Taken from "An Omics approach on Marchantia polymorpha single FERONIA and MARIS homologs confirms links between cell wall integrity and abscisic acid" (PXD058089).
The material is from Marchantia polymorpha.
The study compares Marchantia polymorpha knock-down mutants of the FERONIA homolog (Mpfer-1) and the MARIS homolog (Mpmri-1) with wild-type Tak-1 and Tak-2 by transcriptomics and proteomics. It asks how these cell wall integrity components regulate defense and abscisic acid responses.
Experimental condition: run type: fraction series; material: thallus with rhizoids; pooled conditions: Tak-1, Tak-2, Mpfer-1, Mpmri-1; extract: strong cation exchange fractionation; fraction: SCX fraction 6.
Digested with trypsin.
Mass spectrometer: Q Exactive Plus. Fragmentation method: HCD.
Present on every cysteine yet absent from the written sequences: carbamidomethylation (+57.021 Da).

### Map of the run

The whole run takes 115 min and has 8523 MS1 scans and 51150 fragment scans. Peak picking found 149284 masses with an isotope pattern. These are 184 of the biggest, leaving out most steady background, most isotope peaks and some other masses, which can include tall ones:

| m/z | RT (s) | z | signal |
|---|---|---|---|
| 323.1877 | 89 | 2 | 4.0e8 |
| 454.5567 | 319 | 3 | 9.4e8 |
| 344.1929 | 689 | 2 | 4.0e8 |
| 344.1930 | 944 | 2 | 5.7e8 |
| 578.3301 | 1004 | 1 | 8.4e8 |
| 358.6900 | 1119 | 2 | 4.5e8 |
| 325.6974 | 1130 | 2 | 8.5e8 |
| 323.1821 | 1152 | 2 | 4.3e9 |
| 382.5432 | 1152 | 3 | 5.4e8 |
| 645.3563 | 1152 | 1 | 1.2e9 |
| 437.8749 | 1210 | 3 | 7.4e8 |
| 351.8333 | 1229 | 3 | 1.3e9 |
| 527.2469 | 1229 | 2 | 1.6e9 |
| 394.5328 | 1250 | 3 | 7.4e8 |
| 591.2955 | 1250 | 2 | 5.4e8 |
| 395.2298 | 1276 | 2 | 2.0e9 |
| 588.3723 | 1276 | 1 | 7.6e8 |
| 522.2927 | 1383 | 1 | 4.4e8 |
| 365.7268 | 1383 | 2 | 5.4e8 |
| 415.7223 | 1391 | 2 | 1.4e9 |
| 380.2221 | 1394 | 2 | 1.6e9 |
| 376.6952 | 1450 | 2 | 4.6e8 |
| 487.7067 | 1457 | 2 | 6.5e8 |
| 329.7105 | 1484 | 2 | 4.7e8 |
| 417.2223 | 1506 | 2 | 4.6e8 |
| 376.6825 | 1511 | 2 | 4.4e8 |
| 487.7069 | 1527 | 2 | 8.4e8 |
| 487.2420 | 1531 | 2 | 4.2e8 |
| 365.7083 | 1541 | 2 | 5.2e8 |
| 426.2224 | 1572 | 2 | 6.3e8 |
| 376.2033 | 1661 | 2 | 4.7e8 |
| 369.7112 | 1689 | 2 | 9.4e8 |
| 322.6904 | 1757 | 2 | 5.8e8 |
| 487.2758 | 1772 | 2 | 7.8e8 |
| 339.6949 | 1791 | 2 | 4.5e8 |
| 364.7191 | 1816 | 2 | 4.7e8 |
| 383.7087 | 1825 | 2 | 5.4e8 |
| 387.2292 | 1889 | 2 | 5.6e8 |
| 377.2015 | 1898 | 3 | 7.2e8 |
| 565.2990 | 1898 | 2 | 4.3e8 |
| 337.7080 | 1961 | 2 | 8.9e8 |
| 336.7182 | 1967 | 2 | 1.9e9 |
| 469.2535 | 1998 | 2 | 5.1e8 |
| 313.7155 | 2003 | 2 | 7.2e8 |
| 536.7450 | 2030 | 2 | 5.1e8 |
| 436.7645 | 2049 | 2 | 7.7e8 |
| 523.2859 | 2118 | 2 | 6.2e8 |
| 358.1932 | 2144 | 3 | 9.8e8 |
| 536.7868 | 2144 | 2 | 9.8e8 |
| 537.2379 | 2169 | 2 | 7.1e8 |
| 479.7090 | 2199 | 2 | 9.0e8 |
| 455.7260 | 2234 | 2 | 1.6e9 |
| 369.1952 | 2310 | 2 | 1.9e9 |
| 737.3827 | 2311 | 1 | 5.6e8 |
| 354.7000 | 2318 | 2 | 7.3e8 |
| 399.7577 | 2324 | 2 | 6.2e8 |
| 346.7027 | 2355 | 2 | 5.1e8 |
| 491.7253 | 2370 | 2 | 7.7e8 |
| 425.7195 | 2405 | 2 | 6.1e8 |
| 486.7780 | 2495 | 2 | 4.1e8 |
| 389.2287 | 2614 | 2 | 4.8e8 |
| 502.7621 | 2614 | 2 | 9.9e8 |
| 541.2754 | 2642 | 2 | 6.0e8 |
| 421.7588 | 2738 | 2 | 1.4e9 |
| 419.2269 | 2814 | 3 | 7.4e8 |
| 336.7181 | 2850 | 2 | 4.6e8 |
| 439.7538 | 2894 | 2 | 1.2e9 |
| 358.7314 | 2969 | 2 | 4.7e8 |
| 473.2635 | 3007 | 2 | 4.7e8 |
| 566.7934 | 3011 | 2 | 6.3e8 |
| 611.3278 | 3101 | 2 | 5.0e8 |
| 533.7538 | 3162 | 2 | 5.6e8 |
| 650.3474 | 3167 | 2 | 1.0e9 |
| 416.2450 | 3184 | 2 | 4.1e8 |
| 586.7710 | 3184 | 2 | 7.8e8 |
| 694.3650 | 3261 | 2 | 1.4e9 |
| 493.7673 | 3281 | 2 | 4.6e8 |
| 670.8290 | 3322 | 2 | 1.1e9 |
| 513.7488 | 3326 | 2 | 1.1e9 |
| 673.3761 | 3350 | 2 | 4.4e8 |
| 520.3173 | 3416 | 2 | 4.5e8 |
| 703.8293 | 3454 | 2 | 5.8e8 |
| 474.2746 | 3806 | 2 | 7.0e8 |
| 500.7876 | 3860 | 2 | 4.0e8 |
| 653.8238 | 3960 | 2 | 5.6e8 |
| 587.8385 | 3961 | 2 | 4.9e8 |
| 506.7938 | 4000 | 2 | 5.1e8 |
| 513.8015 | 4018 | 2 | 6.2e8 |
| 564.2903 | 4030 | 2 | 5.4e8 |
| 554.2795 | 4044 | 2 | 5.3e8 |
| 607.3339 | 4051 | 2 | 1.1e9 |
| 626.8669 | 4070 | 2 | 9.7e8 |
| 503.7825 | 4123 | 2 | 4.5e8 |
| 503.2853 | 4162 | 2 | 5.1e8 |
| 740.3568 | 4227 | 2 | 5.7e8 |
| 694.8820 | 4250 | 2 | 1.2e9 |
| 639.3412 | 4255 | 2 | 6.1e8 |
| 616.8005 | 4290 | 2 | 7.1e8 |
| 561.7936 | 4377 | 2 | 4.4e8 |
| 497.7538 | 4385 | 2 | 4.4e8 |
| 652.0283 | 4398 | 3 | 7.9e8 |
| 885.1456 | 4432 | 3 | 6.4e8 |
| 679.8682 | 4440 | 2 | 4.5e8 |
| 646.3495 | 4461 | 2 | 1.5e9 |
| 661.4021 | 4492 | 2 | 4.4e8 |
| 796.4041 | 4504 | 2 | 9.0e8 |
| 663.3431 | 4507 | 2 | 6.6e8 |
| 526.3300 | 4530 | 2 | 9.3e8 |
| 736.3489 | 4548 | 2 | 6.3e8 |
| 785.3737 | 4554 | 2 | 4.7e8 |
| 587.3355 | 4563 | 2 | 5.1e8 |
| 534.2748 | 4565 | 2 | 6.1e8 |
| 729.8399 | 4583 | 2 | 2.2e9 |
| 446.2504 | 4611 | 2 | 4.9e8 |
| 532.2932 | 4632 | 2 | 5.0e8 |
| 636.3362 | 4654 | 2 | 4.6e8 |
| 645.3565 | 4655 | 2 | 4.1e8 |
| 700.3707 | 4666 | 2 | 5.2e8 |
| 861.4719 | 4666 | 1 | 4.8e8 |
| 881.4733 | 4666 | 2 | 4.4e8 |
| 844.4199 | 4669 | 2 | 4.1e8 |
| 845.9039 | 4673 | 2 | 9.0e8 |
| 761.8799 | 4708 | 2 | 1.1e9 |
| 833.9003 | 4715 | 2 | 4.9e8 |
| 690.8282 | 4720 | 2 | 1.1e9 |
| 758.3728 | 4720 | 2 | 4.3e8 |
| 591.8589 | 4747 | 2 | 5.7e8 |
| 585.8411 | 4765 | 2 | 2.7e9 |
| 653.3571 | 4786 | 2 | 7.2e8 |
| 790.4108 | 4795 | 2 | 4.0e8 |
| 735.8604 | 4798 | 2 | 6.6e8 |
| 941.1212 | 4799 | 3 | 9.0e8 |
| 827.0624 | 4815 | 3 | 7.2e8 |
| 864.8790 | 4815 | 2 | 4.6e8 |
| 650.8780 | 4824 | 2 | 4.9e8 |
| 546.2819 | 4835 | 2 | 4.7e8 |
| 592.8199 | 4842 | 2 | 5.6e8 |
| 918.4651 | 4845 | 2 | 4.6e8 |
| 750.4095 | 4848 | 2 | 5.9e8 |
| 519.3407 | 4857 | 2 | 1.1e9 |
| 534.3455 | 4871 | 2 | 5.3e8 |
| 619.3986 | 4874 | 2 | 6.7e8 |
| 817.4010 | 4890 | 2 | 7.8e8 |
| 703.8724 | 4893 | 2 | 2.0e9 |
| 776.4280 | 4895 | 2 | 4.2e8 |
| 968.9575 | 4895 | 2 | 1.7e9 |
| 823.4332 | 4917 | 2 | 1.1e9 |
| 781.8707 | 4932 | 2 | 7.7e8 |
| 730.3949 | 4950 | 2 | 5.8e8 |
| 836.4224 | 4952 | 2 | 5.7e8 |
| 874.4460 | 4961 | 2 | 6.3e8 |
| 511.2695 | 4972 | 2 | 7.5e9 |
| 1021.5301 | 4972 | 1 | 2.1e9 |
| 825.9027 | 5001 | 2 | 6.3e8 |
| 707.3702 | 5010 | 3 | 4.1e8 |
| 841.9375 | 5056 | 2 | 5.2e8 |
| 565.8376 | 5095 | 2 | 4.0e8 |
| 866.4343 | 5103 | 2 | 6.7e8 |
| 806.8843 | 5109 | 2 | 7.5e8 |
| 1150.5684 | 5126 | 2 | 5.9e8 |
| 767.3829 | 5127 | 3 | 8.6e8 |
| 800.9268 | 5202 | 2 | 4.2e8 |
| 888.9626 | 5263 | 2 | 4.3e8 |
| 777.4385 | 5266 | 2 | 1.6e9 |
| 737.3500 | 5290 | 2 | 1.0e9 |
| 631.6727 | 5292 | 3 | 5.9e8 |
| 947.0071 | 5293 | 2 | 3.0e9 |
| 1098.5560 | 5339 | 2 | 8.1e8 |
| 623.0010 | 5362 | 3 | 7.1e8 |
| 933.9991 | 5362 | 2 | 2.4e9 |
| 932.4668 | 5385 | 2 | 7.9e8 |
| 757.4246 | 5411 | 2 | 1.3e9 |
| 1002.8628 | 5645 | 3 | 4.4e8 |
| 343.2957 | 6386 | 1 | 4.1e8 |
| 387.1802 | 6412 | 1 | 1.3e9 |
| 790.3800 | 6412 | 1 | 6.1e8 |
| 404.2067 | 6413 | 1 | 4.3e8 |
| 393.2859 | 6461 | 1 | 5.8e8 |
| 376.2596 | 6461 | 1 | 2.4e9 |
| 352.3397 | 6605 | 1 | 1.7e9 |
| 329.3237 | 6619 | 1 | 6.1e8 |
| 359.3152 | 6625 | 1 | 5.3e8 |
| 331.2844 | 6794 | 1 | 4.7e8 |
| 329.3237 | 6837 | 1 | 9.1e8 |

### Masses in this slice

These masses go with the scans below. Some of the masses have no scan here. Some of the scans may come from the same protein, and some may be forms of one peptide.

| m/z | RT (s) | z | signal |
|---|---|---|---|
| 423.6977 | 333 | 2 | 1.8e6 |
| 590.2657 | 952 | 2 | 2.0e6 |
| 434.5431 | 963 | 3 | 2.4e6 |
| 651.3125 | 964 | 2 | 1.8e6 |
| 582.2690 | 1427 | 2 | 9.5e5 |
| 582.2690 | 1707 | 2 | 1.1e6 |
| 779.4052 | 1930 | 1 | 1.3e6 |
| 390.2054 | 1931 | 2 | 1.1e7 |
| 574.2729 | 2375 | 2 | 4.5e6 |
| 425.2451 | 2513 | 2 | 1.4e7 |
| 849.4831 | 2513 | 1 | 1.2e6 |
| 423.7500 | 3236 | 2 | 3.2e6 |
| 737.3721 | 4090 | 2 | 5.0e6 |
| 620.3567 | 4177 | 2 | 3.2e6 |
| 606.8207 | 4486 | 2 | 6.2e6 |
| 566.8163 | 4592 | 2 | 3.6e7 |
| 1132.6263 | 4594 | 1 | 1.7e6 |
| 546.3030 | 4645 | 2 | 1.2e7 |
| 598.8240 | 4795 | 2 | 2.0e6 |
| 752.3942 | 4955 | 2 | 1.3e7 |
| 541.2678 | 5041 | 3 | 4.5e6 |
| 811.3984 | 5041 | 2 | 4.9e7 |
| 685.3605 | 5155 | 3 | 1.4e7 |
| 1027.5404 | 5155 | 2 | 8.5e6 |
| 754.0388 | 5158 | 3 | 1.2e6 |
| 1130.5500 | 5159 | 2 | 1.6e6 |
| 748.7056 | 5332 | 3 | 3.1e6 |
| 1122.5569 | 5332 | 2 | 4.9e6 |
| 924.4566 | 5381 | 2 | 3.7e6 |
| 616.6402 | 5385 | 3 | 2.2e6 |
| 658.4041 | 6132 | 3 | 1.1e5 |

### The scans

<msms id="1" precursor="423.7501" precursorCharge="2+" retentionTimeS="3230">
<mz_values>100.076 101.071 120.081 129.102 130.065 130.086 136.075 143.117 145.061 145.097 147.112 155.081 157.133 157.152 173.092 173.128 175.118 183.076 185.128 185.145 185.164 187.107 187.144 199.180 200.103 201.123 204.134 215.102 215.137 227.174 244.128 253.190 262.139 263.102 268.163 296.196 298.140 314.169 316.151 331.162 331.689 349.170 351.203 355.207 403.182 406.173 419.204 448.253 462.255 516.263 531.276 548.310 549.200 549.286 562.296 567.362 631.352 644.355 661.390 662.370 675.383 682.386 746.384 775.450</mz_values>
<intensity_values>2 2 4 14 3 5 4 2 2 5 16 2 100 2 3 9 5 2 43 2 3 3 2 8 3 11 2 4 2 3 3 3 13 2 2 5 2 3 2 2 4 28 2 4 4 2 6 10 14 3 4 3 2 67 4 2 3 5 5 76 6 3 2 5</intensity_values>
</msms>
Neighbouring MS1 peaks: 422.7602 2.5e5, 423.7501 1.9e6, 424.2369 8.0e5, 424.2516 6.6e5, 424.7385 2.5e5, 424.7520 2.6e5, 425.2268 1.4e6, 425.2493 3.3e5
Proposed peptide: ALISLSDK - 0.99
Source protein: MGS-like domain-containing protein (AXG93_961s1090, A0A176VTH2)
Fragment matches: 129.102 y1-H2O, 130.086 y1-NH3, 147.112 y1, 157.133 a2, 173.128 IS-CO internal, 185.128 b2, 199.180 LI-CO internal, 201.123 IS internal, 227.174 LI internal, 244.128 y2-H2O, 262.139 y2, 298.140 LSD-H2O internal, 316.151 LSD internal, 331.162 y3-H2O, 331.689 y6^2, 349.170 y3, 403.182 SLSD internal, 462.255 y4, 531.276 y5-H2O, 549.286 y5, 644.355 y6-H2O, 662.370 y6, 775.450 y7
Likely also present: ATLNPFGK [z=2] - 173.092 b2, 204.134 y2, 351.203 y3, 448.253 y4, 562.296 y5, 675.383 y6

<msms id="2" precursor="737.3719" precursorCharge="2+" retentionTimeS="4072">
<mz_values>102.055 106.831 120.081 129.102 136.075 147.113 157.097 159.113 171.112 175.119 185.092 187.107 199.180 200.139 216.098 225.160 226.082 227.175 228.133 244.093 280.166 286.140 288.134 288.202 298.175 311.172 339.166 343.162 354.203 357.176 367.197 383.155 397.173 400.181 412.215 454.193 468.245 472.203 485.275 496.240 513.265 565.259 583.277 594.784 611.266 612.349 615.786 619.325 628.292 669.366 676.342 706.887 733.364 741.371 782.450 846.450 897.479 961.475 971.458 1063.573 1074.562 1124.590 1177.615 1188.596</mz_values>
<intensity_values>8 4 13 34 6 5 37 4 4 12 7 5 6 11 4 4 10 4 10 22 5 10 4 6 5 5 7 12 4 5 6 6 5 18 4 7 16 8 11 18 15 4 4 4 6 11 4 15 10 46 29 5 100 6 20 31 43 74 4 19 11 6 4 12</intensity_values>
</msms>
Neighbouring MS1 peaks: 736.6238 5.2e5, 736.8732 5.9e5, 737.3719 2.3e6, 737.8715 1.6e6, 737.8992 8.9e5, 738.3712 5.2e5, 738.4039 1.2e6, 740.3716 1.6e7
Proposed peptide: GVENIDIGGPSM(+15.99)IR - 0.99
Source protein: MGS-like domain-containing protein (AXG93_961s1090, A0A176VTH2)
Fragment matches: 102.055 imm. E, 129.102 a2, 157.097 b2, 171.112 IG internal, 175.119 y1, 185.092 PS internal, 200.139 NI-CO internal, 216.098 EN-CO internal, 226.082 EN-H2O internal, 228.133 NI internal, 244.093 EN internal, 286.140 b3, 288.202 y2, 339.166 ENI-H2O internal, 343.162 VEN internal, 357.176 ENI internal, 383.155 b4-NH3, 400.181 b4, 472.203 ENID internal, 485.275 a5, 496.240 b5-NH3, 513.265 b5, 611.266 b6-NH3, 612.349 y6-CH4SO, 619.325 y5, 628.292 b6, 669.366 y7-CH4SO, 676.342 y6, 733.364 y7, 741.371 b7, 782.450 y8-CH4SO, 846.450 y8, 897.479 y9-CH4SO, 961.475 y9, 1074.562 y10, 1188.596 y11

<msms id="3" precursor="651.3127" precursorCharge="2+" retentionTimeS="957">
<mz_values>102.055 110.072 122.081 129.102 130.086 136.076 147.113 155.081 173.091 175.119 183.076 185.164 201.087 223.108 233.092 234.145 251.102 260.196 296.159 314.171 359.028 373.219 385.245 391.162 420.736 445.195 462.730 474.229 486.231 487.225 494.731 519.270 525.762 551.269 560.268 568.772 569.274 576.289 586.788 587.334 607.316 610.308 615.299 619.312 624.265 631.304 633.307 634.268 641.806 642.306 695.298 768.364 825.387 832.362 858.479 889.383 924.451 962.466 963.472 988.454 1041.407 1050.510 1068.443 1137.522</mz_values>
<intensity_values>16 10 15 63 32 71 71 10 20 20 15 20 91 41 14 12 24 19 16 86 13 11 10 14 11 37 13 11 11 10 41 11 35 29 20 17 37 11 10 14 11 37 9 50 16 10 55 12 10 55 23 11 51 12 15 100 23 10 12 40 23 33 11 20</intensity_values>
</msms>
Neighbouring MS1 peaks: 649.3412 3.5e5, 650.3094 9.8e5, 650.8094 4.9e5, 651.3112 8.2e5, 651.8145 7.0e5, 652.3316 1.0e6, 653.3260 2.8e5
Proposed peptide: EALVGHAM(+15.99)ENSK - 0.99
Source protein: Phenylalanine ammonia-lyase (Mp_1g05190, A0AAF6ALP3)
Fragment matches: 102.055 a1, 110.072 imm. H, 129.102 y1-H2O, 130.086 y1-NH3, 147.113 y1, 173.091 a2, 183.076 b2-H2O, 201.087 b2, 234.145 y2, 296.159 b3-H2O, 314.171 b3, 445.195 y8^2, 462.730 y9-CH4SO^2, 494.731 y9^2, 519.270 y10-CH4SO^2, 551.269 y10^2, 560.268 y5-CH4SO, 586.788 y11^2, 607.316 b6, 619.312 parent-CH4SO^2, 624.265 y5, 631.304 y6-CH4SO, 642.306 parent-H2O^2, 695.298 y6, 768.364 y7-CH4SO, 825.387 b8, 832.362 y7, 889.383 y8, 924.451 y9-CH4SO, 988.454 y9

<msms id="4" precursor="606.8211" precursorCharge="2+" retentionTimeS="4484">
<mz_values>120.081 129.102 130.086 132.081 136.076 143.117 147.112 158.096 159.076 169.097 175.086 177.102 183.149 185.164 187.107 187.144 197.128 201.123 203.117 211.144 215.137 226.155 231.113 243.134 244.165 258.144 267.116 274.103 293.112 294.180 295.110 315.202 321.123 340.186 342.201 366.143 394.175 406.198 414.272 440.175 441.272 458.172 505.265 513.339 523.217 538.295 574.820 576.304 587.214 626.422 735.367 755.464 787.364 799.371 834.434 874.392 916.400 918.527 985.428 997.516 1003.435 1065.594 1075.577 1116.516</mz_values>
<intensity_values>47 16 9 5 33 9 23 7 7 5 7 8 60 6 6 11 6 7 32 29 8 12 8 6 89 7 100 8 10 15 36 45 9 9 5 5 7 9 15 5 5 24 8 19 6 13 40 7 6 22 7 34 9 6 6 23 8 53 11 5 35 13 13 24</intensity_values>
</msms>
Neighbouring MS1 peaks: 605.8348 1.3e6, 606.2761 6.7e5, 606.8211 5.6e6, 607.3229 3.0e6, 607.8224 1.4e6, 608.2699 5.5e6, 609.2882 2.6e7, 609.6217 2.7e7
Proposed peptide: M(+15.99)FYEIVVAPK - 0.99
Source protein: MGS-like domain-containing protein (AXG93_961s1090, A0A176VTH2)
Fragment matches: 120.081 imm. F, 129.102 y1-H2O, 130.086 y1-NH3, 136.076 imm. Y, 147.112 y1, 169.097 AP internal, 215.137 EI-CO internal, 226.155 y2-H2O, 231.113 b2-CH4SO, 243.134 EI internal, 244.165 y2, 267.116 a2, 293.112 YE internal, 295.110 b2, 315.202 y3, 342.201 EIV internal, 394.175 b3-CH4SO, 406.198 YEI internal, 414.272 y4, 441.272 EIVV internal, 458.172 b3, 505.265 YEIV internal, 513.339 y5, 523.217 b4-CH4SO, 574.820 parent-CH4SO^2, 587.214 b4, 626.422 y6, 735.367 b6-CH4SO, 755.464 y7, 799.371 b6, 834.434 b7-CH4SO, 918.527 y8, 1065.594 y9

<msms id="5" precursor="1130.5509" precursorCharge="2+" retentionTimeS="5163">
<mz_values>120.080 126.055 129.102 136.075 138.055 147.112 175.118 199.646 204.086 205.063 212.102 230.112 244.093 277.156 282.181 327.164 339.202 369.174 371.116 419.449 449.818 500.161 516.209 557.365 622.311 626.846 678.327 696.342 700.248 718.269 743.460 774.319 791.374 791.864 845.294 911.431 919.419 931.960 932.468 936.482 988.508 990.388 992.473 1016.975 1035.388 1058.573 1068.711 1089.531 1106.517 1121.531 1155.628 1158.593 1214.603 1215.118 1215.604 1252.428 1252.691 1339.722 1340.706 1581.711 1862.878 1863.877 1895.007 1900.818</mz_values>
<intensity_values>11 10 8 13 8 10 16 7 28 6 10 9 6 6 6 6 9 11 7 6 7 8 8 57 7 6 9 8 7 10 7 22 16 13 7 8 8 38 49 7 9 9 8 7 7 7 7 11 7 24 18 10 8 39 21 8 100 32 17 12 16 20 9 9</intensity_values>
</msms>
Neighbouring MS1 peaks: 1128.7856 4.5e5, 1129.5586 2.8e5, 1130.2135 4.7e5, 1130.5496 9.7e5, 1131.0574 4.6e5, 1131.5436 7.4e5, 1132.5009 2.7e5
Proposed peptide: QTVGM(+15.99)DSWSPPPSMSVPLSLK - 0.90
Source protein: MGS-like domain-containing protein (AXG93_961s1090, A0A176VTH2)
Fragment matches: 129.102 y1-H2O, 147.112 y1, 212.102 b2-H2O, 230.112 b2, 369.174 b4-NH3, 516.209 b5-NH3, 557.365 y5, 626.846 y12^2, 718.269 b7-NH3, 743.460 y7, 990.388 b9-H2O, 1058.573 y10, 1121.531 parent-H2O^2, 1155.628 y11, 1252.691 y12, 1339.722 y13

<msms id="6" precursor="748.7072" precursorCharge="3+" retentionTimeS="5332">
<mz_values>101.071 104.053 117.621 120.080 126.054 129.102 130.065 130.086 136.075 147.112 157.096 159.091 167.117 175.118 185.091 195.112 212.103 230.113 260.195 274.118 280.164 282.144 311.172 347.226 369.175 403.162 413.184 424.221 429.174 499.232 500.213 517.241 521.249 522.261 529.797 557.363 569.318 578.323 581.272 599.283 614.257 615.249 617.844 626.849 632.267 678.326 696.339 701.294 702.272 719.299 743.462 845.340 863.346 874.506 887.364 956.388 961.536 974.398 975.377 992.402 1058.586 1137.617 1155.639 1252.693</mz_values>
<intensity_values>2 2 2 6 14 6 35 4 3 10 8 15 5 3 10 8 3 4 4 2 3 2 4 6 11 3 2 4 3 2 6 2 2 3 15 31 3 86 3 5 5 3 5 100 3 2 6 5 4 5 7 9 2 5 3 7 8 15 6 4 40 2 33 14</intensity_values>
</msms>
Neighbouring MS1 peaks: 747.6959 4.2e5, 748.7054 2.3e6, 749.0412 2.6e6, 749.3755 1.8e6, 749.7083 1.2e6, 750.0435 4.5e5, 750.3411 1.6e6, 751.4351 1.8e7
Relative to scan 5, this peptide measures about 15.99 Da lighter. Shared peaks include scan 5's b2, y1, y5, y7, y10, y11, y12 and y12^2.
Proposed peptide: QTVGMDSWSPPPSMSVPLSLK - 0.99
Source protein: MGS-like domain-containing protein (AXG93_961s1090, A0A176VTH2)
Fragment matches: 101.071 a1, 104.053 imm. M, 129.102 y1-H2O, 130.086 y1-NH3, 147.112 y1, 157.096 VG internal, 159.091 imm. W, 167.117 PP-CO internal, 185.091 SP internal, 195.112 PP internal, 212.103 b2-H2O, 230.113 b2, 260.195 y2, 274.118 SW internal, 282.144 SPP internal, 311.172 b3-H2O, 347.226 y3, 369.175 b4-NH3, 403.162 VGMD internal, 413.184 PPSM internal, 499.232 b5-H2O, 500.213 b5-NH3, 517.241 b5, 529.797 y10^2, 557.363 y5, 569.318 y11-H2O^2, 578.323 y11^2, 599.283 PPSMSV internal, 614.257 b6-H2O, 617.844 y12-H2O^2, 626.849 y12^2, 632.267 b6, 701.294 b7-H2O, 702.272 b7-NH3, 719.299 b7, 743.462 y7, 874.506 y8, 887.364 b8-H2O, 961.536 y9, 974.398 b9-H2O, 975.377 b9-NH3, 992.402 b9, 1058.586 y10, 1155.639 y11, 1252.693 y12

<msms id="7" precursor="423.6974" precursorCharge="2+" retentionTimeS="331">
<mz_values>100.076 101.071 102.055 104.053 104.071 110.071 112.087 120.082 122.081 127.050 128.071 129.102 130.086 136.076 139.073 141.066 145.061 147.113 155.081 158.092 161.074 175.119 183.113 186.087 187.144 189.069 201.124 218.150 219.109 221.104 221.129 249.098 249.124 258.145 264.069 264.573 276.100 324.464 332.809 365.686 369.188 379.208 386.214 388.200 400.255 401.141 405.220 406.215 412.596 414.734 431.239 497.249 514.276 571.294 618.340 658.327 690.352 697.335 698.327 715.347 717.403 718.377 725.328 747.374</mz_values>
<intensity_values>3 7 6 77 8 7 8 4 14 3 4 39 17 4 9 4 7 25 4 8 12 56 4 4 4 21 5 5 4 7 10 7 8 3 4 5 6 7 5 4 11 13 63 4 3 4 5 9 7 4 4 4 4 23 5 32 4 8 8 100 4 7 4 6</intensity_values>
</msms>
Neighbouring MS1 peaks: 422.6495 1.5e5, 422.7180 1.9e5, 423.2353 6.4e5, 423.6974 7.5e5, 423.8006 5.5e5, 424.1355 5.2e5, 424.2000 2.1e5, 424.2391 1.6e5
Proposed peptide: MGSGQPNR - 0.99
Source protein: MGS-like domain-containing protein (AXG93_961s1090, A0A176VTH2)
Fragment matches: 101.071 imm. Q, 104.053 imm. M, 112.087 imm. R-NH3, 127.050 GS-H2O internal, 145.061 GS internal, 158.092 y1-NH3, 161.074 a2, 175.119 y1, 186.087 GQ internal, 189.069 b2, 249.124 y4-NH3^2, 276.100 b3, 369.188 y3-NH3, 386.214 y3, 497.249 y4-NH3, 514.276 y4, 571.294 y5, 658.327 y6, 697.335 y7-H2O, 698.327 y7-NH3, 715.347 y7

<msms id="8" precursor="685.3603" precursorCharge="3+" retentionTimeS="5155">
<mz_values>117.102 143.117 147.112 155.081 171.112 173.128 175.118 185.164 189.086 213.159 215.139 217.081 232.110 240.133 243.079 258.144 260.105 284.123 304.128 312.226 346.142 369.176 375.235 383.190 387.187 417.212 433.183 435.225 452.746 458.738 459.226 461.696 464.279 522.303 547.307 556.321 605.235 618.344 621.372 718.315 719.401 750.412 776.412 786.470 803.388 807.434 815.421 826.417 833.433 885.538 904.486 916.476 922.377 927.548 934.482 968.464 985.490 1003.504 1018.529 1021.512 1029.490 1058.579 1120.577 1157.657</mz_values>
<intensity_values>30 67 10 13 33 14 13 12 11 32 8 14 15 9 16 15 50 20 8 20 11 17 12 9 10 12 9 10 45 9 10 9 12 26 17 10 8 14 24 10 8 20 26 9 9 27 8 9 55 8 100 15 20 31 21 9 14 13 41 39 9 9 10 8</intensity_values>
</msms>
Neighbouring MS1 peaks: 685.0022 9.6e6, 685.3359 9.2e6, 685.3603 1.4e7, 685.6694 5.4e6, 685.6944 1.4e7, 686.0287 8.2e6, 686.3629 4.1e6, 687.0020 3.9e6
Proposed peptide: GLSELGYTLVSTGGTASALEK - 0.99
Source protein: MGS-like domain-containing protein (AXG93_961s1090, A0A176VTH2)
Fragment matches: 143.117 a2, 147.112 y1, 171.112 b2, 240.133 b3-H2O, 258.144 b3, 369.176 b4-H2O, 387.187 b4, 435.225 LGYT internal, 458.738 y10-H2O^2, 459.226 y10-NH3^2, 547.307 y5, 618.344 y6, 776.412 y8, 803.388 b8-H2O, 815.421 y9-H2O, 833.433 y9, 916.476 b9-H2O, 934.482 b9, 1003.504 y11-H2O, 1021.512 y11, 1120.577 b11
Likely also present: VCPTM(+15.99)LM(+15.99)GLNPGEVFTVR [z=3] - 175.118 y1, 260.105 b2, 375.235 y3, 522.303 y4, 621.372 y5, 750.412 y6, 807.434 y7, 904.486 y8, 922.377 b8, 1018.529 y9

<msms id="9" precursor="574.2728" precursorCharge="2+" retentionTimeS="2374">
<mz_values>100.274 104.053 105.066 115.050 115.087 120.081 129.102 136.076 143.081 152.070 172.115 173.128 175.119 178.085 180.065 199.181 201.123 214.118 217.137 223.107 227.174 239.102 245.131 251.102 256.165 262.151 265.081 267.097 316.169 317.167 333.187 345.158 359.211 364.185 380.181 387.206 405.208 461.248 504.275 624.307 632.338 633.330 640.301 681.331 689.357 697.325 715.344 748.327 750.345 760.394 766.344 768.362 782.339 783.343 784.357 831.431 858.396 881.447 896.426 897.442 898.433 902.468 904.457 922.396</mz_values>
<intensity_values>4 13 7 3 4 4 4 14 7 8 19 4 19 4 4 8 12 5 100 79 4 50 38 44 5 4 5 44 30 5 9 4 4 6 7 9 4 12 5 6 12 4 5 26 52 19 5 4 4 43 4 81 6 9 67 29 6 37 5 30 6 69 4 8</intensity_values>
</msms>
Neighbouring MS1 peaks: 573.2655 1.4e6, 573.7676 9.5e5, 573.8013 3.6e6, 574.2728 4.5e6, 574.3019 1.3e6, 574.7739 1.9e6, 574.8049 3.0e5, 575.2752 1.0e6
Proposed peptide: MLGMGSGQPNR - 0.85
Source protein: MGS-like domain-containing protein (AXG93_961s1090, A0A176VTH2)
Fragment matches: 104.053 imm. M, 175.119 y1, 217.137 a2, 245.131 b2, 697.325 y7-H2O, 715.344 y7
Likely also present: MIAAAGGAVTER [z=2] - 316.169 b3, 387.206 b4, 405.208 y3, 504.275 y4, 632.338 y6, 689.357 y7, 760.394 y8, 831.431 y9, 902.468 y10

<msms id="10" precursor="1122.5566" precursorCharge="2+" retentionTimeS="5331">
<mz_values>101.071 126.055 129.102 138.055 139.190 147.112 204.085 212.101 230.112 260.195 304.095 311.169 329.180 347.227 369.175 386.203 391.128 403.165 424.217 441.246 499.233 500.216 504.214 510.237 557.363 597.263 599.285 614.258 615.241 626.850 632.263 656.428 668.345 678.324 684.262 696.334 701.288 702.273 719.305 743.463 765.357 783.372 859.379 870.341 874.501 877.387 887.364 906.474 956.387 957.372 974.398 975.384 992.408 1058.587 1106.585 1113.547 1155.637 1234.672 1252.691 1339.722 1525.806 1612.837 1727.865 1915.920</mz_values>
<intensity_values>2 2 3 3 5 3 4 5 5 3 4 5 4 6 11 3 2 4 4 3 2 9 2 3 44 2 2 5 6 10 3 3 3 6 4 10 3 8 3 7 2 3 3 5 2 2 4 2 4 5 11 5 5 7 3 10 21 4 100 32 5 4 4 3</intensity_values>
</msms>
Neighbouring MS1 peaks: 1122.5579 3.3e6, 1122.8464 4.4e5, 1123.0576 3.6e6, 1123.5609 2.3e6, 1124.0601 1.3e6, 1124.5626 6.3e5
The same neutral mass as scan 6, in a different charge state and at about the same time. Recurring here: scan 6's y3, y5, y7, y8, y10, y11, y12 and y12^2.
Proposed peptide: QTVGMDSWSPPPSMSVPLSLK - 0.99
Source protein: MGS-like domain-containing protein (AXG93_961s1090, A0A176VTH2)
Fragment matches: 101.071 a1, 129.102 y1-H2O, 147.112 y1, 212.101 b2-H2O, 230.112 b2, 260.195 y2, 304.095 GMD internal, 311.169 b3-H2O, 329.180 b3, 347.227 y3, 369.175 b4-NH3, 386.203 b4, 391.128 GMDS internal, 403.165 VGMD internal, 499.233 b5-H2O, 500.216 b5-NH3, 510.237 PPPSM internal, 557.363 y5, 599.285 PPSMSV internal, 614.258 b6-H2O, 615.241 b6-NH3, 626.850 y12^2, 632.263 b6, 656.428 y6, 701.288 b7-H2O, 702.273 b7-NH3, 719.305 b7, 743.463 y7, 874.501 y8, 887.364 b8-H2O, 974.398 b9-H2O, 975.384 b9-NH3, 992.408 b9, 1058.587 y10, 1113.547 parent-H2O^2, 1155.637 y11, 1234.672 y12-H2O, 1252.691 y12, 1339.722 y13, 1525.806 y14, 1612.837 y15, 1727.865 y16, 1915.920 y18

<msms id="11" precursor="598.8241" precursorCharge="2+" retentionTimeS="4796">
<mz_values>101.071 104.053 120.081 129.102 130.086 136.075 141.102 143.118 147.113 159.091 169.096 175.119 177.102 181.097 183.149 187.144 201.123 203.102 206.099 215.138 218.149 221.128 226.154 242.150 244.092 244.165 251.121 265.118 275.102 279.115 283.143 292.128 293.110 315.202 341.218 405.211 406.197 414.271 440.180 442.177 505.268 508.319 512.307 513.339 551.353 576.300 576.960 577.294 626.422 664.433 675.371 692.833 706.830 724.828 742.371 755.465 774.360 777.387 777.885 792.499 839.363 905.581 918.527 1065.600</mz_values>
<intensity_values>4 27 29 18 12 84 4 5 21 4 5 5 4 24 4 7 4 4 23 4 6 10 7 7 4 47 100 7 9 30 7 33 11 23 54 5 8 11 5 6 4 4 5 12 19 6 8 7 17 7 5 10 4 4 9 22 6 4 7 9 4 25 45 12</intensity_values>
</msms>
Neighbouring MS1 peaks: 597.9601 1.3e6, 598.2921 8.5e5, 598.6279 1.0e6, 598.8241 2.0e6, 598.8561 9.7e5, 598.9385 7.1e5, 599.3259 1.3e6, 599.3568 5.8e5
Against scan 4, this peptide measures about 15.99 Da lighter. The peaks in common include that scan's y2, y3, y4, y5, y6, y7, y8 and y9. Shifted by that mass: scan 4's b2 to 279.115, b3 to 442.177.
Proposed peptide: MFYEIVVAPK - 0.99
Source protein: MGS-like domain-containing protein (AXG93_961s1090, A0A176VTH2)
Fragment matches: 104.053 imm. M, 120.081 imm. F, 129.102 y1-H2O, 130.086 y1-NH3, 136.075 imm. Y, 141.102 AP-CO internal, 147.113 y1, 169.096 AP internal, 226.154 y2-H2O, 244.165 y2, 251.121 a2, 265.118 YE-CO internal, 275.102 YE-H2O internal, 279.115 b2, 293.110 YE internal, 315.202 y3, 406.197 YEI internal, 414.271 y4, 440.180 FYE internal, 442.177 b3, 505.268 YEIV internal, 513.339 y5, 626.422 y6, 755.465 y7, 918.527 y8, 1065.600 y9
Likely also present: YQIQIPLPPK [z=2] - 292.128 b2, 341.218 y3, 405.211 b3, 551.353 y5, 792.499 y7, 905.581 y8

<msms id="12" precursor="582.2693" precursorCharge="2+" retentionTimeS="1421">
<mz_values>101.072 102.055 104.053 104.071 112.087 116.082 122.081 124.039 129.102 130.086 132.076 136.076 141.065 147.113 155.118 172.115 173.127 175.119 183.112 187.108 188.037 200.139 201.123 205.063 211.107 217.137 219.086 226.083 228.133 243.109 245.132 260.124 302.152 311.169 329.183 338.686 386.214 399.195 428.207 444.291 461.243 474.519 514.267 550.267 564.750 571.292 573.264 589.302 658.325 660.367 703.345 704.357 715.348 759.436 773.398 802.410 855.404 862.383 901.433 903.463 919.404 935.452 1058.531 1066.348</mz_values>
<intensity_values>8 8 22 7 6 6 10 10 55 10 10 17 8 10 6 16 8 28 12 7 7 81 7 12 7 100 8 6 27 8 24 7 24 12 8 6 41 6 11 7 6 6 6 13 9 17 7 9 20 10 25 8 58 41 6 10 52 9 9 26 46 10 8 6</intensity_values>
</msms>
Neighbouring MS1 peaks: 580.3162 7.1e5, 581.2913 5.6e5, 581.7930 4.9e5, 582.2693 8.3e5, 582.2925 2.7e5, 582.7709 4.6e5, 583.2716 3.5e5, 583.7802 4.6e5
Compared with scan 9, the neutral mass is about 15.99 Da heavier. The peaks in common include scan 9's b2, y1 and y7.
Proposed peptide: MLGM(+15.99)GSGQPNR - 0.99
Source protein: MGS-like domain-containing protein (AXG93_961s1090, A0A176VTH2)
Fragment matches: 101.072 imm. Q, 104.053 imm. M, 112.087 imm. R-NH3, 175.119 y1, 217.137 a2, 245.132 b2, 302.152 b3, 386.214 y3, 514.267 y4, 550.267 parent-CH4SO^2, 571.292 y5, 573.264 parent-H2O^2, 658.325 y6, 715.348 y7, 855.404 y9-CH4SO, 862.383 y8, 919.404 y9

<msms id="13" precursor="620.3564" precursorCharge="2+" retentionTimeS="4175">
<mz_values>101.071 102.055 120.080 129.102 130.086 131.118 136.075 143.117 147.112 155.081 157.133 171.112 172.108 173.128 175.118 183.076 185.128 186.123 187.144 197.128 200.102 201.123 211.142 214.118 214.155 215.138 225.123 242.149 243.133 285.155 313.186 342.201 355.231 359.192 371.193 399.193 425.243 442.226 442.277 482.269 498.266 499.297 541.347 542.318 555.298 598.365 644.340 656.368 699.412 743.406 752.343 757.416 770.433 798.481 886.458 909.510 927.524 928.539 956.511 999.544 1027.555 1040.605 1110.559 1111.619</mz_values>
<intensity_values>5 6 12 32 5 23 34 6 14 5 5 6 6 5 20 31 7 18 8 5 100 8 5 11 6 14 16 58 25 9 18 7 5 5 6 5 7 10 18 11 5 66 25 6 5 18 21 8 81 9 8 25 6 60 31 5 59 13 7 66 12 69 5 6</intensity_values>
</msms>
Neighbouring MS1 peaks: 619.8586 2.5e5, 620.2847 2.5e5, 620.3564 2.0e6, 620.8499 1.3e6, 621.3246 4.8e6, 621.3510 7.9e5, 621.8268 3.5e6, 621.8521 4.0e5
Proposed peptide: AQLEVTVPQVR - 0.99
Source protein: Phenylalanine ammonia-lyase (Mp_1g05190, A0AAF6ALP3)
Fragment matches: 101.071 imm. Q, 102.055 imm. E, 172.108 a2, 173.128 VT-CO internal, 175.118 y1, 183.076 b2-NH3, 197.128 VP internal, 200.102 b2, 201.123 VT internal, 214.155 QL-CO internal, 215.138 LE-CO internal, 225.123 LE-H2O internal, 242.149 QL internal, 243.133 LE internal, 313.186 b3, 342.201 LEV internal, 371.193 QLE internal, 442.226 b4, 482.269 y4-NH3, 499.297 y4, 598.365 y5, 699.412 y6, 798.481 y7, 909.510 y8-H2O, 927.524 y8, 1040.605 y9

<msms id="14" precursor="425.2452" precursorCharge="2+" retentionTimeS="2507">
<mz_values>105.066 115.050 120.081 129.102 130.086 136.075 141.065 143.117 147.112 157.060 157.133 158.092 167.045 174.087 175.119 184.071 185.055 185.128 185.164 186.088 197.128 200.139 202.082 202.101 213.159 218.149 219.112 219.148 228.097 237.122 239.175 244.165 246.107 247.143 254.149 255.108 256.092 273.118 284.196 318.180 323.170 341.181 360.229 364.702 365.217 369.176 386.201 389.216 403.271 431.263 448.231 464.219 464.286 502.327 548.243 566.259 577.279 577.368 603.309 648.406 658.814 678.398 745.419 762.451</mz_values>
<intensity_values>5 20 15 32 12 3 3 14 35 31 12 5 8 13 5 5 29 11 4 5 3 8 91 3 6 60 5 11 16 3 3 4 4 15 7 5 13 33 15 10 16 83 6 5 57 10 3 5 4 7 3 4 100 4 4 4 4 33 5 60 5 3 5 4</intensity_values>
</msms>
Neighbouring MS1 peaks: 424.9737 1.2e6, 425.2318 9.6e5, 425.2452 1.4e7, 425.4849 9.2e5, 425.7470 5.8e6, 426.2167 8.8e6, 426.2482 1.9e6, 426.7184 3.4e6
Proposed peptide: SNAIVFAK - 0.99
Source protein: MGS-like domain-containing protein (AXG93_961s1090, A0A176VTH2)
Fragment matches: 120.081 imm. F, 129.102 y1-H2O, 130.086 y1-NH3, 147.112 y1, 157.133 AI-CO internal, 158.092 NA-CO internal, 174.087 a2, 184.071 b2-H2O, 185.055 b2-NH3, 185.128 AI internal, 185.164 IV-CO internal, 186.088 NA internal, 200.139 y2-H2O, 202.082 b2, 213.159 IV internal, 218.149 y2, 219.112 FA internal, 219.148 VF-CO internal, 247.143 VF internal, 255.108 b3-H2O, 256.092 b3-NH3, 273.118 b3, 284.196 AIV internal, 318.180 VFA internal, 360.229 IVF internal, 365.217 y3, 369.176 b4-NH3, 386.201 b4, 431.263 AIVF internal, 464.286 y4, 577.368 y5, 648.406 y6, 745.419 y7-NH3, 762.451 y7

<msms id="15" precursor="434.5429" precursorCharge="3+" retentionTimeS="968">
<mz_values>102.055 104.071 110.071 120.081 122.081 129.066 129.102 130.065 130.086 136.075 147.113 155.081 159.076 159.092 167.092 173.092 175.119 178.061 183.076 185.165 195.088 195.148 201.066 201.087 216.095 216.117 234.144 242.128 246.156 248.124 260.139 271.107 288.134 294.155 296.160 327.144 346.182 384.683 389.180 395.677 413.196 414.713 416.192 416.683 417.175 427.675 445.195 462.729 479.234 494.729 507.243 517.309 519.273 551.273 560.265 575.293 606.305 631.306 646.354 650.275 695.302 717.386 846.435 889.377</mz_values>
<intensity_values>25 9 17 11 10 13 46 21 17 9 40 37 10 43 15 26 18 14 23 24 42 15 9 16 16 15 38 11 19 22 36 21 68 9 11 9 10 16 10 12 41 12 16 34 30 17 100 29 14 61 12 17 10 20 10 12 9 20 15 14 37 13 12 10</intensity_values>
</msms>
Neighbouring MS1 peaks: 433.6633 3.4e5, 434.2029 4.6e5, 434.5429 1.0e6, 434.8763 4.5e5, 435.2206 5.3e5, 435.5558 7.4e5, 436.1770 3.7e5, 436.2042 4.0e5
The same neutral mass as scan 3, in a different charge state and at about the same time. Shared peaks include that scan's b2, y1, y2, y6, y8, y8^2, y9^2 and y10^2.
Proposed peptide: EALVGHAM(+15.99)ENSK - 0.99
Source protein: Phenylalanine ammonia-lyase (Mp_1g05190, A0AAF6ALP3)
Fragment matches: 102.055 a1, 110.071 imm. H, 129.102 y1-H2O, 130.086 y1-NH3, 147.113 y1, 173.092 a2, 183.076 b2-H2O, 201.087 b2, 234.144 y2, 294.155 VGH internal, 296.160 b3-H2O, 384.683 y7-CH4SO^2, 413.196 b8^2, 416.683 y7^2, 445.195 y8^2, 462.729 y9-CH4SO^2, 494.729 y9^2, 519.273 y10-CH4SO^2, 551.273 y10^2, 560.265 y5-CH4SO, 631.306 y6-CH4SO, 695.302 y6, 889.377 y8

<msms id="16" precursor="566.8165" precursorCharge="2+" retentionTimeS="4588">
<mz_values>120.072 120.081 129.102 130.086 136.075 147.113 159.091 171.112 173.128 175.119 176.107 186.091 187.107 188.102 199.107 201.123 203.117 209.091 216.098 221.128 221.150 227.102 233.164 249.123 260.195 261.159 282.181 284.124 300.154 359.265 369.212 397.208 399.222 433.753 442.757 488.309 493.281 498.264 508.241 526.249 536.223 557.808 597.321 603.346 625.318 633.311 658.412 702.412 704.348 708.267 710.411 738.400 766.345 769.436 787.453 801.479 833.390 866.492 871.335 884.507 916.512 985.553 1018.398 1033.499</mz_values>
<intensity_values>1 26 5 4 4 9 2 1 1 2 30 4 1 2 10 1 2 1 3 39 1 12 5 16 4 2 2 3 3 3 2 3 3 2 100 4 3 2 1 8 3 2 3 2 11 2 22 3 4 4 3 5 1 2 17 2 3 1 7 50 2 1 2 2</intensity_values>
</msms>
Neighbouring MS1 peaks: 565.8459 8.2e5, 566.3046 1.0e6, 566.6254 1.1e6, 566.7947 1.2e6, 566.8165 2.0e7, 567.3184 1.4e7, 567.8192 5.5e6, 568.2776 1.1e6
Proposed peptide: FTPEGLEVLK - 0.99
Source protein: MGS-like domain-containing protein (AXG93_961s1090, A0A176VTH2)
Fragment matches: 120.081 imm. F, 129.102 y1-H2O, 130.086 y1-NH3, 147.113 y1, 171.112 GL internal, 199.107 TP internal, 209.091 PE-H2O internal, 221.128 a2, 227.102 PE internal, 249.123 b2, 260.195 y2, 284.124 PEG internal, 300.154 EGL internal, 359.265 y3, 397.208 PEGL internal, 399.222 GLEV internal, 433.753 y8-H2O^2, 442.757 y8^2, 488.309 y4, 493.281 y9^2, 526.249 PEGLE internal, 557.808 parent-H2O^2, 625.318 PEGLEV internal, 658.412 y6, 787.453 y7, 866.492 y8-H2O, 884.507 y8, 985.553 y9

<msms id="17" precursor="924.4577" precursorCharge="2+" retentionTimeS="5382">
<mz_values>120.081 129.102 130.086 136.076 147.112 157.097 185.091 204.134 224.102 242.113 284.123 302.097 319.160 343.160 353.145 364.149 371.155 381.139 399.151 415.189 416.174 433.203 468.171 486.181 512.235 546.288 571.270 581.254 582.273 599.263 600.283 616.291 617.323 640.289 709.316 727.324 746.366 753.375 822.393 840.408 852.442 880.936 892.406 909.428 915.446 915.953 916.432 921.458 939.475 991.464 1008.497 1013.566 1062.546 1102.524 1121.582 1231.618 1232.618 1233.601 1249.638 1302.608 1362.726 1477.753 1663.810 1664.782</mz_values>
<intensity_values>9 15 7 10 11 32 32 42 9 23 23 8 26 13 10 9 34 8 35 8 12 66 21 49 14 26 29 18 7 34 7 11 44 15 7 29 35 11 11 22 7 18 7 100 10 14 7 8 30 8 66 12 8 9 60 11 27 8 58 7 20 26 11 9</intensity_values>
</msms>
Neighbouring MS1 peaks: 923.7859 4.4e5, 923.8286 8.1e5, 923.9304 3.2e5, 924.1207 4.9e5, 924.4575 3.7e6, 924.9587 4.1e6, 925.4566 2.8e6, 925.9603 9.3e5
Proposed peptide: SPGEDIQLVYEAINDGK - 0.99
Source protein: Phenylalanine ammonia-lyase (Mp_1g05190, A0AAF6ALP3)
Fragment matches: 129.102 y1-H2O, 130.086 y1-NH3, 136.076 imm. Y, 147.112 y1, 157.097 a2, 185.091 b2, 204.134 y2, 224.102 b3-H2O, 242.113 b3, 284.123 PGE internal, 302.097 GED internal, 319.160 y3, 343.160 a4, 353.145 b4-H2O, 364.149 YEA internal, 371.155 b4, 399.151 PGED internal, 415.189 y4-H2O, 416.174 y4-NH3, 433.203 y4, 468.171 b5-H2O, 486.181 b5, 512.235 PGEDI internal, 546.288 y5, 571.270 a6, 581.254 b6-H2O, 599.263 b6, 617.323 y6, 640.289 PGEDIQ internal, 709.316 b7-H2O, 727.324 b7, 746.366 y7, 822.393 b8-H2O, 840.408 b8, 880.936 y16^2, 892.406 y8-NH3, 909.428 y8, 915.446 parent-H2O^2, 915.953 parent-H2O^2 iso1, 921.458 b9-H2O, 939.475 b9, 991.464 y9-NH3, 1008.497 y9, 1121.582 y10, 1231.618 y11-H2O, 1232.618 y11-NH3, 1249.638 y11, 1302.608 b12, 1362.726 y12, 1477.753 y13, 1663.810 y15

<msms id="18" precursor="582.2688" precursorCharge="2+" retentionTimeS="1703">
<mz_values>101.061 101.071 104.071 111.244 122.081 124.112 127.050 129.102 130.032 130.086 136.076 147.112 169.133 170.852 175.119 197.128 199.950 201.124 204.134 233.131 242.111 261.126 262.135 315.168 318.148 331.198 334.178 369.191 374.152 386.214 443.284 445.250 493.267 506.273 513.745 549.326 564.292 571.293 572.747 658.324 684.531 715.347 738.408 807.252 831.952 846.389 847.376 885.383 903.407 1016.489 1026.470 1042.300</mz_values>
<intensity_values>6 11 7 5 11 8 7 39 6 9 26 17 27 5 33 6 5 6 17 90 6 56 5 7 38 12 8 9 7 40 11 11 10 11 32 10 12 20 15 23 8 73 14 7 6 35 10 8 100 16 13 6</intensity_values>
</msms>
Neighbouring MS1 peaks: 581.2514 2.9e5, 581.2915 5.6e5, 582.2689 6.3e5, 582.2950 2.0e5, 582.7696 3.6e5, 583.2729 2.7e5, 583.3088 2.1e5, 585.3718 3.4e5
The same precursor as scan 12, but 5 min later. A modification may sit on another residue here, which would move the fragments between the two sites. Recurring here: that scan's y1, y3, y5, y6 and y7.
Proposed peptide: M(+15.99)LGMGSGQPNR - 0.99
Source protein: MGS-like domain-containing protein (AXG93_961s1090, A0A176VTH2)
Fragment matches: 101.071 imm. Q, 175.119 y1, 197.128 b2-CH4SO, 233.131 a2, 261.126 b2, 318.148 b3, 369.191 y3-NH3, 386.214 y3, 571.293 y5, 658.324 y6, 715.347 y7, 846.389 y8, 903.407 y9, 1016.489 y10

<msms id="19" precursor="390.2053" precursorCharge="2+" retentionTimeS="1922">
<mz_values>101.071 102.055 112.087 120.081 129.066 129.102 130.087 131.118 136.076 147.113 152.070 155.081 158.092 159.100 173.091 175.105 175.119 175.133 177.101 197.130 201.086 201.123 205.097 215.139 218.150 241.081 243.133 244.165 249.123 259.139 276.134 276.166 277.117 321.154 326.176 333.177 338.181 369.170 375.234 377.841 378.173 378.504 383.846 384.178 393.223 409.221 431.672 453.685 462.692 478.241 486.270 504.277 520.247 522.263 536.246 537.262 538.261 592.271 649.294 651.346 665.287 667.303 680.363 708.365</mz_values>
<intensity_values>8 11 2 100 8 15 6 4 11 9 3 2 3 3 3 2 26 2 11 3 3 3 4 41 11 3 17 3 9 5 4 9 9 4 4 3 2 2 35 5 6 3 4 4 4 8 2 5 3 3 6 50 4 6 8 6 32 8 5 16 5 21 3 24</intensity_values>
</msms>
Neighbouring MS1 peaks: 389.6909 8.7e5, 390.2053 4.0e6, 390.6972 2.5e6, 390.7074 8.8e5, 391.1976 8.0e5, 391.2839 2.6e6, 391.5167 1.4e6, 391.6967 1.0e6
Proposed peptide: AGFEVTR - 0.99
Source protein: MGS-like domain-containing protein (AXG93_961s1090, A0A176VTH2)
Fragment matches: 101.071 a2, 102.055 imm. E, 112.087 imm. R-NH3, 120.081 imm. F, 129.066 b2, 158.092 y1-NH3, 175.119 y1, 177.101 GF-CO internal, 201.123 VT internal, 205.097 GF internal, 249.123 FE-CO internal, 259.139 y2-NH3, 276.134 b3, 276.166 y2, 277.117 FE internal, 326.176 y5^2, 375.234 y3, 486.270 y4-H2O, 504.277 y4, 651.346 y5, 708.365 y6

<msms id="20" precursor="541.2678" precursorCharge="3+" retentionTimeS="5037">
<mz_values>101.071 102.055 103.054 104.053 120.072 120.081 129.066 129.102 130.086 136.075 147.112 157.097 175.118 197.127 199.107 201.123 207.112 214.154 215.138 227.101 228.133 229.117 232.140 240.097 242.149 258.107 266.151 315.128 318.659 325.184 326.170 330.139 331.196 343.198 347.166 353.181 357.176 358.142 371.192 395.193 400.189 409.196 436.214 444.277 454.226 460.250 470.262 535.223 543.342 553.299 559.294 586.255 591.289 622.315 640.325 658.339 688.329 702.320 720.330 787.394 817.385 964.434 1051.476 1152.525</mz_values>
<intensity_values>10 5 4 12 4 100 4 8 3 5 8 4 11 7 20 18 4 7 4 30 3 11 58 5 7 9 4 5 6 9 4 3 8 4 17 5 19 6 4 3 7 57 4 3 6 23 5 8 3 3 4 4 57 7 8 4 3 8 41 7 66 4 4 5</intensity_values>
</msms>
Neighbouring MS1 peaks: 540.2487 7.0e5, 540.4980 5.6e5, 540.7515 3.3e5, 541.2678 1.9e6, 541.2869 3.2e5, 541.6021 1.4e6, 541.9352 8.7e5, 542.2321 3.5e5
Proposed peptide: VEQLTSFPEMLDGR - 0.99
Source protein: MGS-like domain-containing protein (AXG93_961s1090, A0A176VTH2)
Fragment matches: 101.071 imm. Q, 102.055 imm. E, 104.053 imm. M, 120.081 imm. F, 175.118 y1, 197.127 LT-H2O internal, 199.107 PE-CO internal, 201.123 a2, 214.154 QL-CO internal, 215.138 LT internal, 227.101 PE internal, 229.117 b2, 232.140 y2, 240.097 EQ-H2O internal, 242.149 QL internal, 258.107 EQ internal, 325.184 QLT-H2O internal, 330.139 y3-NH3, 343.198 QLT internal, 347.166 y3, 353.181 EQL-H2O internal, 357.176 b3, 358.142 PEM internal, 371.192 EQL internal, 400.189 y7-H2O^2, 409.196 y7^2, 460.250 y4, 470.262 b4, 553.299 b5-H2O, 586.255 PEMLD internal, 591.289 y5, 640.325 b6-H2O, 658.339 b6, 688.329 y12-H2O^2, 702.320 y6-H2O, 720.330 y6, 787.394 b7-H2O, 817.385 y7, 1051.476 y9, 1152.525 y10

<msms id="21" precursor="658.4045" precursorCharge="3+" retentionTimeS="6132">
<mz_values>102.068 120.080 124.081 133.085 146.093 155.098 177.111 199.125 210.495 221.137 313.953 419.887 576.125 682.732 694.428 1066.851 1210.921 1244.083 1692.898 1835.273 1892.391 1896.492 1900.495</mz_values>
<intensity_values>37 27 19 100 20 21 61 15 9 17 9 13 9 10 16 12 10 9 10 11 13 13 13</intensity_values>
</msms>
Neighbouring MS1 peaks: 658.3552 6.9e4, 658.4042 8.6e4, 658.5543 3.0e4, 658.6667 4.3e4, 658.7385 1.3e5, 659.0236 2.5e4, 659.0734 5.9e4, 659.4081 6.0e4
Proposed peptide: no reliable match

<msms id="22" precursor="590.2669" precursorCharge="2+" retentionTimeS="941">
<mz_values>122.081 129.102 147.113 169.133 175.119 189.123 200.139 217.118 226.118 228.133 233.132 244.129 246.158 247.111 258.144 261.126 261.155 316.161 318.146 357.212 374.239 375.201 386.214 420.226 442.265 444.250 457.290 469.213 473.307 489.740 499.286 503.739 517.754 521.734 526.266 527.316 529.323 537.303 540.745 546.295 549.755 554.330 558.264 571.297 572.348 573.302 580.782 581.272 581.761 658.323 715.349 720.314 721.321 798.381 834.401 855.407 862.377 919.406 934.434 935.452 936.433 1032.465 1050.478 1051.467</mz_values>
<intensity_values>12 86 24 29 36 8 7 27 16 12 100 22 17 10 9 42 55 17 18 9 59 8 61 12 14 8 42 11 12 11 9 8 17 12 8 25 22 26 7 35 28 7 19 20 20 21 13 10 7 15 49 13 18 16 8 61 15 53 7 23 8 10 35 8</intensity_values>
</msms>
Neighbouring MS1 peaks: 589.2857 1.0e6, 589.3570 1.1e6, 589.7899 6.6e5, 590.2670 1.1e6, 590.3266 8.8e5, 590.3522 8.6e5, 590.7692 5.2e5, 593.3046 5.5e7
Against scan 12, the neutral mass is about 16.00 Da heavier. Shared peaks include that scan's y1, y3, y5, y6, y7, y8 and y9. Shifted by that mass: that scan's b2 to 261.126, b3 to 318.146.
Proposed peptide: M(+15.99)LGM(+15.99)GSGQPNR - 0.99
Source protein: MGS-like domain-containing protein (AXG93_961s1090, A0A176VTH2)
Fragment matches: 175.119 y1, 233.132 a2, 261.126 b2, 318.146 b3, 386.214 y3, 558.264 parent-CH4SO^2, 571.297 y5, 581.761 parent-NH3^2, 658.323 y6, 715.349 y7, 798.381 y8-CH4SO, 855.407 y9-CH4SO, 862.377 y8, 919.406 y9

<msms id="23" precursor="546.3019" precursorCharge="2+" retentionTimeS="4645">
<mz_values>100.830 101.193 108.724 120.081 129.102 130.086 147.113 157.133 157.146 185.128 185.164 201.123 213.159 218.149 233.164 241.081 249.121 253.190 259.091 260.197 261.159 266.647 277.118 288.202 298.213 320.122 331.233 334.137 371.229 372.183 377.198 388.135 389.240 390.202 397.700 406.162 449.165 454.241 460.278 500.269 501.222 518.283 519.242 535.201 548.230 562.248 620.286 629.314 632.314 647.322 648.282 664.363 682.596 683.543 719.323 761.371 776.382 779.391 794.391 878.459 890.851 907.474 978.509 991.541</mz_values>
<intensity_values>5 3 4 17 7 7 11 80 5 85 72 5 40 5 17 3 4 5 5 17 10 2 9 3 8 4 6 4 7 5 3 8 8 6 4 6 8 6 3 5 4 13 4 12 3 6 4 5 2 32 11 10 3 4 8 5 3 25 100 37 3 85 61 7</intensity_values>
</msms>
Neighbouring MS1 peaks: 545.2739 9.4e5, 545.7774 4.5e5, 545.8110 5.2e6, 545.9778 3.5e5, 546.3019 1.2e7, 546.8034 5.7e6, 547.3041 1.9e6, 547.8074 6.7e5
Proposed peptide: IAIFEEELK - 0.99
Source protein: Phenylalanine ammonia-lyase (Mp_1g05190, A0AAF6ALP3)
Fragment matches: 120.081 imm. F, 129.102 y1-H2O, 130.086 y1-NH3, 147.113 y1, 157.133 a2, 185.128 b2, 233.164 IF-CO internal, 241.081 EE-H2O internal, 249.121 FE-CO internal, 259.091 EE internal, 260.197 y2, 261.159 IF internal, 277.118 FE internal, 298.213 b3, 371.229 y3-H2O, 388.135 EEE internal, 389.240 y3, 390.202 IFE internal, 397.700 y6^2, 406.162 FEE internal, 454.241 y7^2, 500.269 y4-H2O, 501.222 EEEL internal, 518.283 y4, 519.242 IFEE internal, 535.201 FEEE internal, 629.314 y5-H2O, 647.322 y5, 776.382 y6-H2O, 794.391 y6, 907.474 y7, 978.509 y8
Likely also present: VLVDGFEIAK [z=2] - 213.159 b2, 218.149 y2, 331.233 y3, 460.278 y4, 664.363 y6, 779.391 y7, 878.459 y8, 991.541 y9

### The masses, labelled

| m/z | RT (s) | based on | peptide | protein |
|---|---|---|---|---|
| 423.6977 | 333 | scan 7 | MGSGQPNR | MGS-like domain-containing protein (A0A176VTH2) |
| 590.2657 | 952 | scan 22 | M(+15.99)LGM(+15.99)GSGQPNR | MGS-like domain-containing protein (A0A176VTH2) |
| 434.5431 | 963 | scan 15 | EALVGHAM(+15.99)ENSK | Phenylalanine ammonia-lyase (A0AAF6ALP3) |
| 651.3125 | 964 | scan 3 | EALVGHAM(+15.99)ENSK | Phenylalanine ammonia-lyase (A0AAF6ALP3) |
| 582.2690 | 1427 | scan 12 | MLGM(+15.99)GSGQPNR | MGS-like domain-containing protein (A0A176VTH2) |
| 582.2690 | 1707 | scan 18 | M(+15.99)LGMGSGQPNR | MGS-like domain-containing protein (A0A176VTH2) |
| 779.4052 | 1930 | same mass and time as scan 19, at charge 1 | AGFEVTR | MGS-like domain-containing protein (A0A176VTH2) |
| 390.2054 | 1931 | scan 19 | AGFEVTR | MGS-like domain-containing protein (A0A176VTH2) |
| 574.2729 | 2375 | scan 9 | MLGMGSGQPNR | MGS-like domain-containing protein (A0A176VTH2) |
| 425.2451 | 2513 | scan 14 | SNAIVFAK | MGS-like domain-containing protein (A0A176VTH2) |
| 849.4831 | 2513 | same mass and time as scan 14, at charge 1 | SNAIVFAK | MGS-like domain-containing protein (A0A176VTH2) |
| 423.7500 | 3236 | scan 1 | ALISLSDK | MGS-like domain-containing protein (A0A176VTH2) |
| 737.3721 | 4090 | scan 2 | GVENIDIGGPSM(+15.99)IR | MGS-like domain-containing protein (A0A176VTH2) |
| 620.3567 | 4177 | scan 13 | AQLEVTVPQVR | Phenylalanine ammonia-lyase (A0AAF6ALP3) |
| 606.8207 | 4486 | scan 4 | M(+15.99)FYEIVVAPK | MGS-like domain-containing protein (A0A176VTH2) |
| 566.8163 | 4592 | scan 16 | FTPEGLEVLK | MGS-like domain-containing protein (A0A176VTH2) |
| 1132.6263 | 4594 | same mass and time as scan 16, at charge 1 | FTPEGLEVLK | MGS-like domain-containing protein (A0A176VTH2) |
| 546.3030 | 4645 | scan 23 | IAIFEEELK | Phenylalanine ammonia-lyase (A0AAF6ALP3) |
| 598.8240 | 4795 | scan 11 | MFYEIVVAPK | MGS-like domain-containing protein (A0A176VTH2) |
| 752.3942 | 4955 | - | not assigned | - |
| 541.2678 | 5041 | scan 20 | VEQLTSFPEMLDGR | MGS-like domain-containing protein (A0A176VTH2) |
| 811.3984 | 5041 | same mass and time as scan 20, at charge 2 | VEQLTSFPEMLDGR | MGS-like domain-containing protein (A0A176VTH2) |
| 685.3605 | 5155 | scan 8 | GLSELGYTLVSTGGTASALEK | MGS-like domain-containing protein (A0A176VTH2) |
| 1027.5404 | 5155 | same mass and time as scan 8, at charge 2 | GLSELGYTLVSTGGTASALEK | MGS-like domain-containing protein (A0A176VTH2) |
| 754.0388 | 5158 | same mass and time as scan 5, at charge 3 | QTVGM(+15.99)DSWSPPPSMSVPLSLK | MGS-like domain-containing protein (A0A176VTH2) |
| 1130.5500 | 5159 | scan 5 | QTVGM(+15.99)DSWSPPPSMSVPLSLK | MGS-like domain-containing protein (A0A176VTH2) |
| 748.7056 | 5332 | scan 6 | QTVGMDSWSPPPSMSVPLSLK | MGS-like domain-containing protein (A0A176VTH2) |
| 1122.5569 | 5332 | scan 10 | QTVGMDSWSPPPSMSVPLSLK | MGS-like domain-containing protein (A0A176VTH2) |
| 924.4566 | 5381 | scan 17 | SPGEDIQLVYEAINDGK | Phenylalanine ammonia-lyase (A0AAF6ALP3) |
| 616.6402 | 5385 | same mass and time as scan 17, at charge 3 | SPGEDIQLVYEAINDGK | Phenylalanine ammonia-lyase (A0AAF6ALP3) |
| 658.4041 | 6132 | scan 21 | not assigned | - |

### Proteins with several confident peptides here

- Scans 1, 2, 4, 5, 6, 7, 8, 9, 10, 11, 12, 14, 16, 18, 19, 20 and 22: 11 peptides of MGS-like domain-containing protein (AXG93_961s1090, A0A176VTH2). These scans cover residues 95-102, 111-152, 210-223, 286-306, 434-453, 524-531 and 535-545 of its 670 residues.
- Scans 3, 13, 15, 17 and 23: 4 peptides of Phenylalanine ammonia-lyase (Mp_1g05190, A0AAF6ALP3). These scans cover residues 265-276, 287-306 and 347-363 of its 387 residues.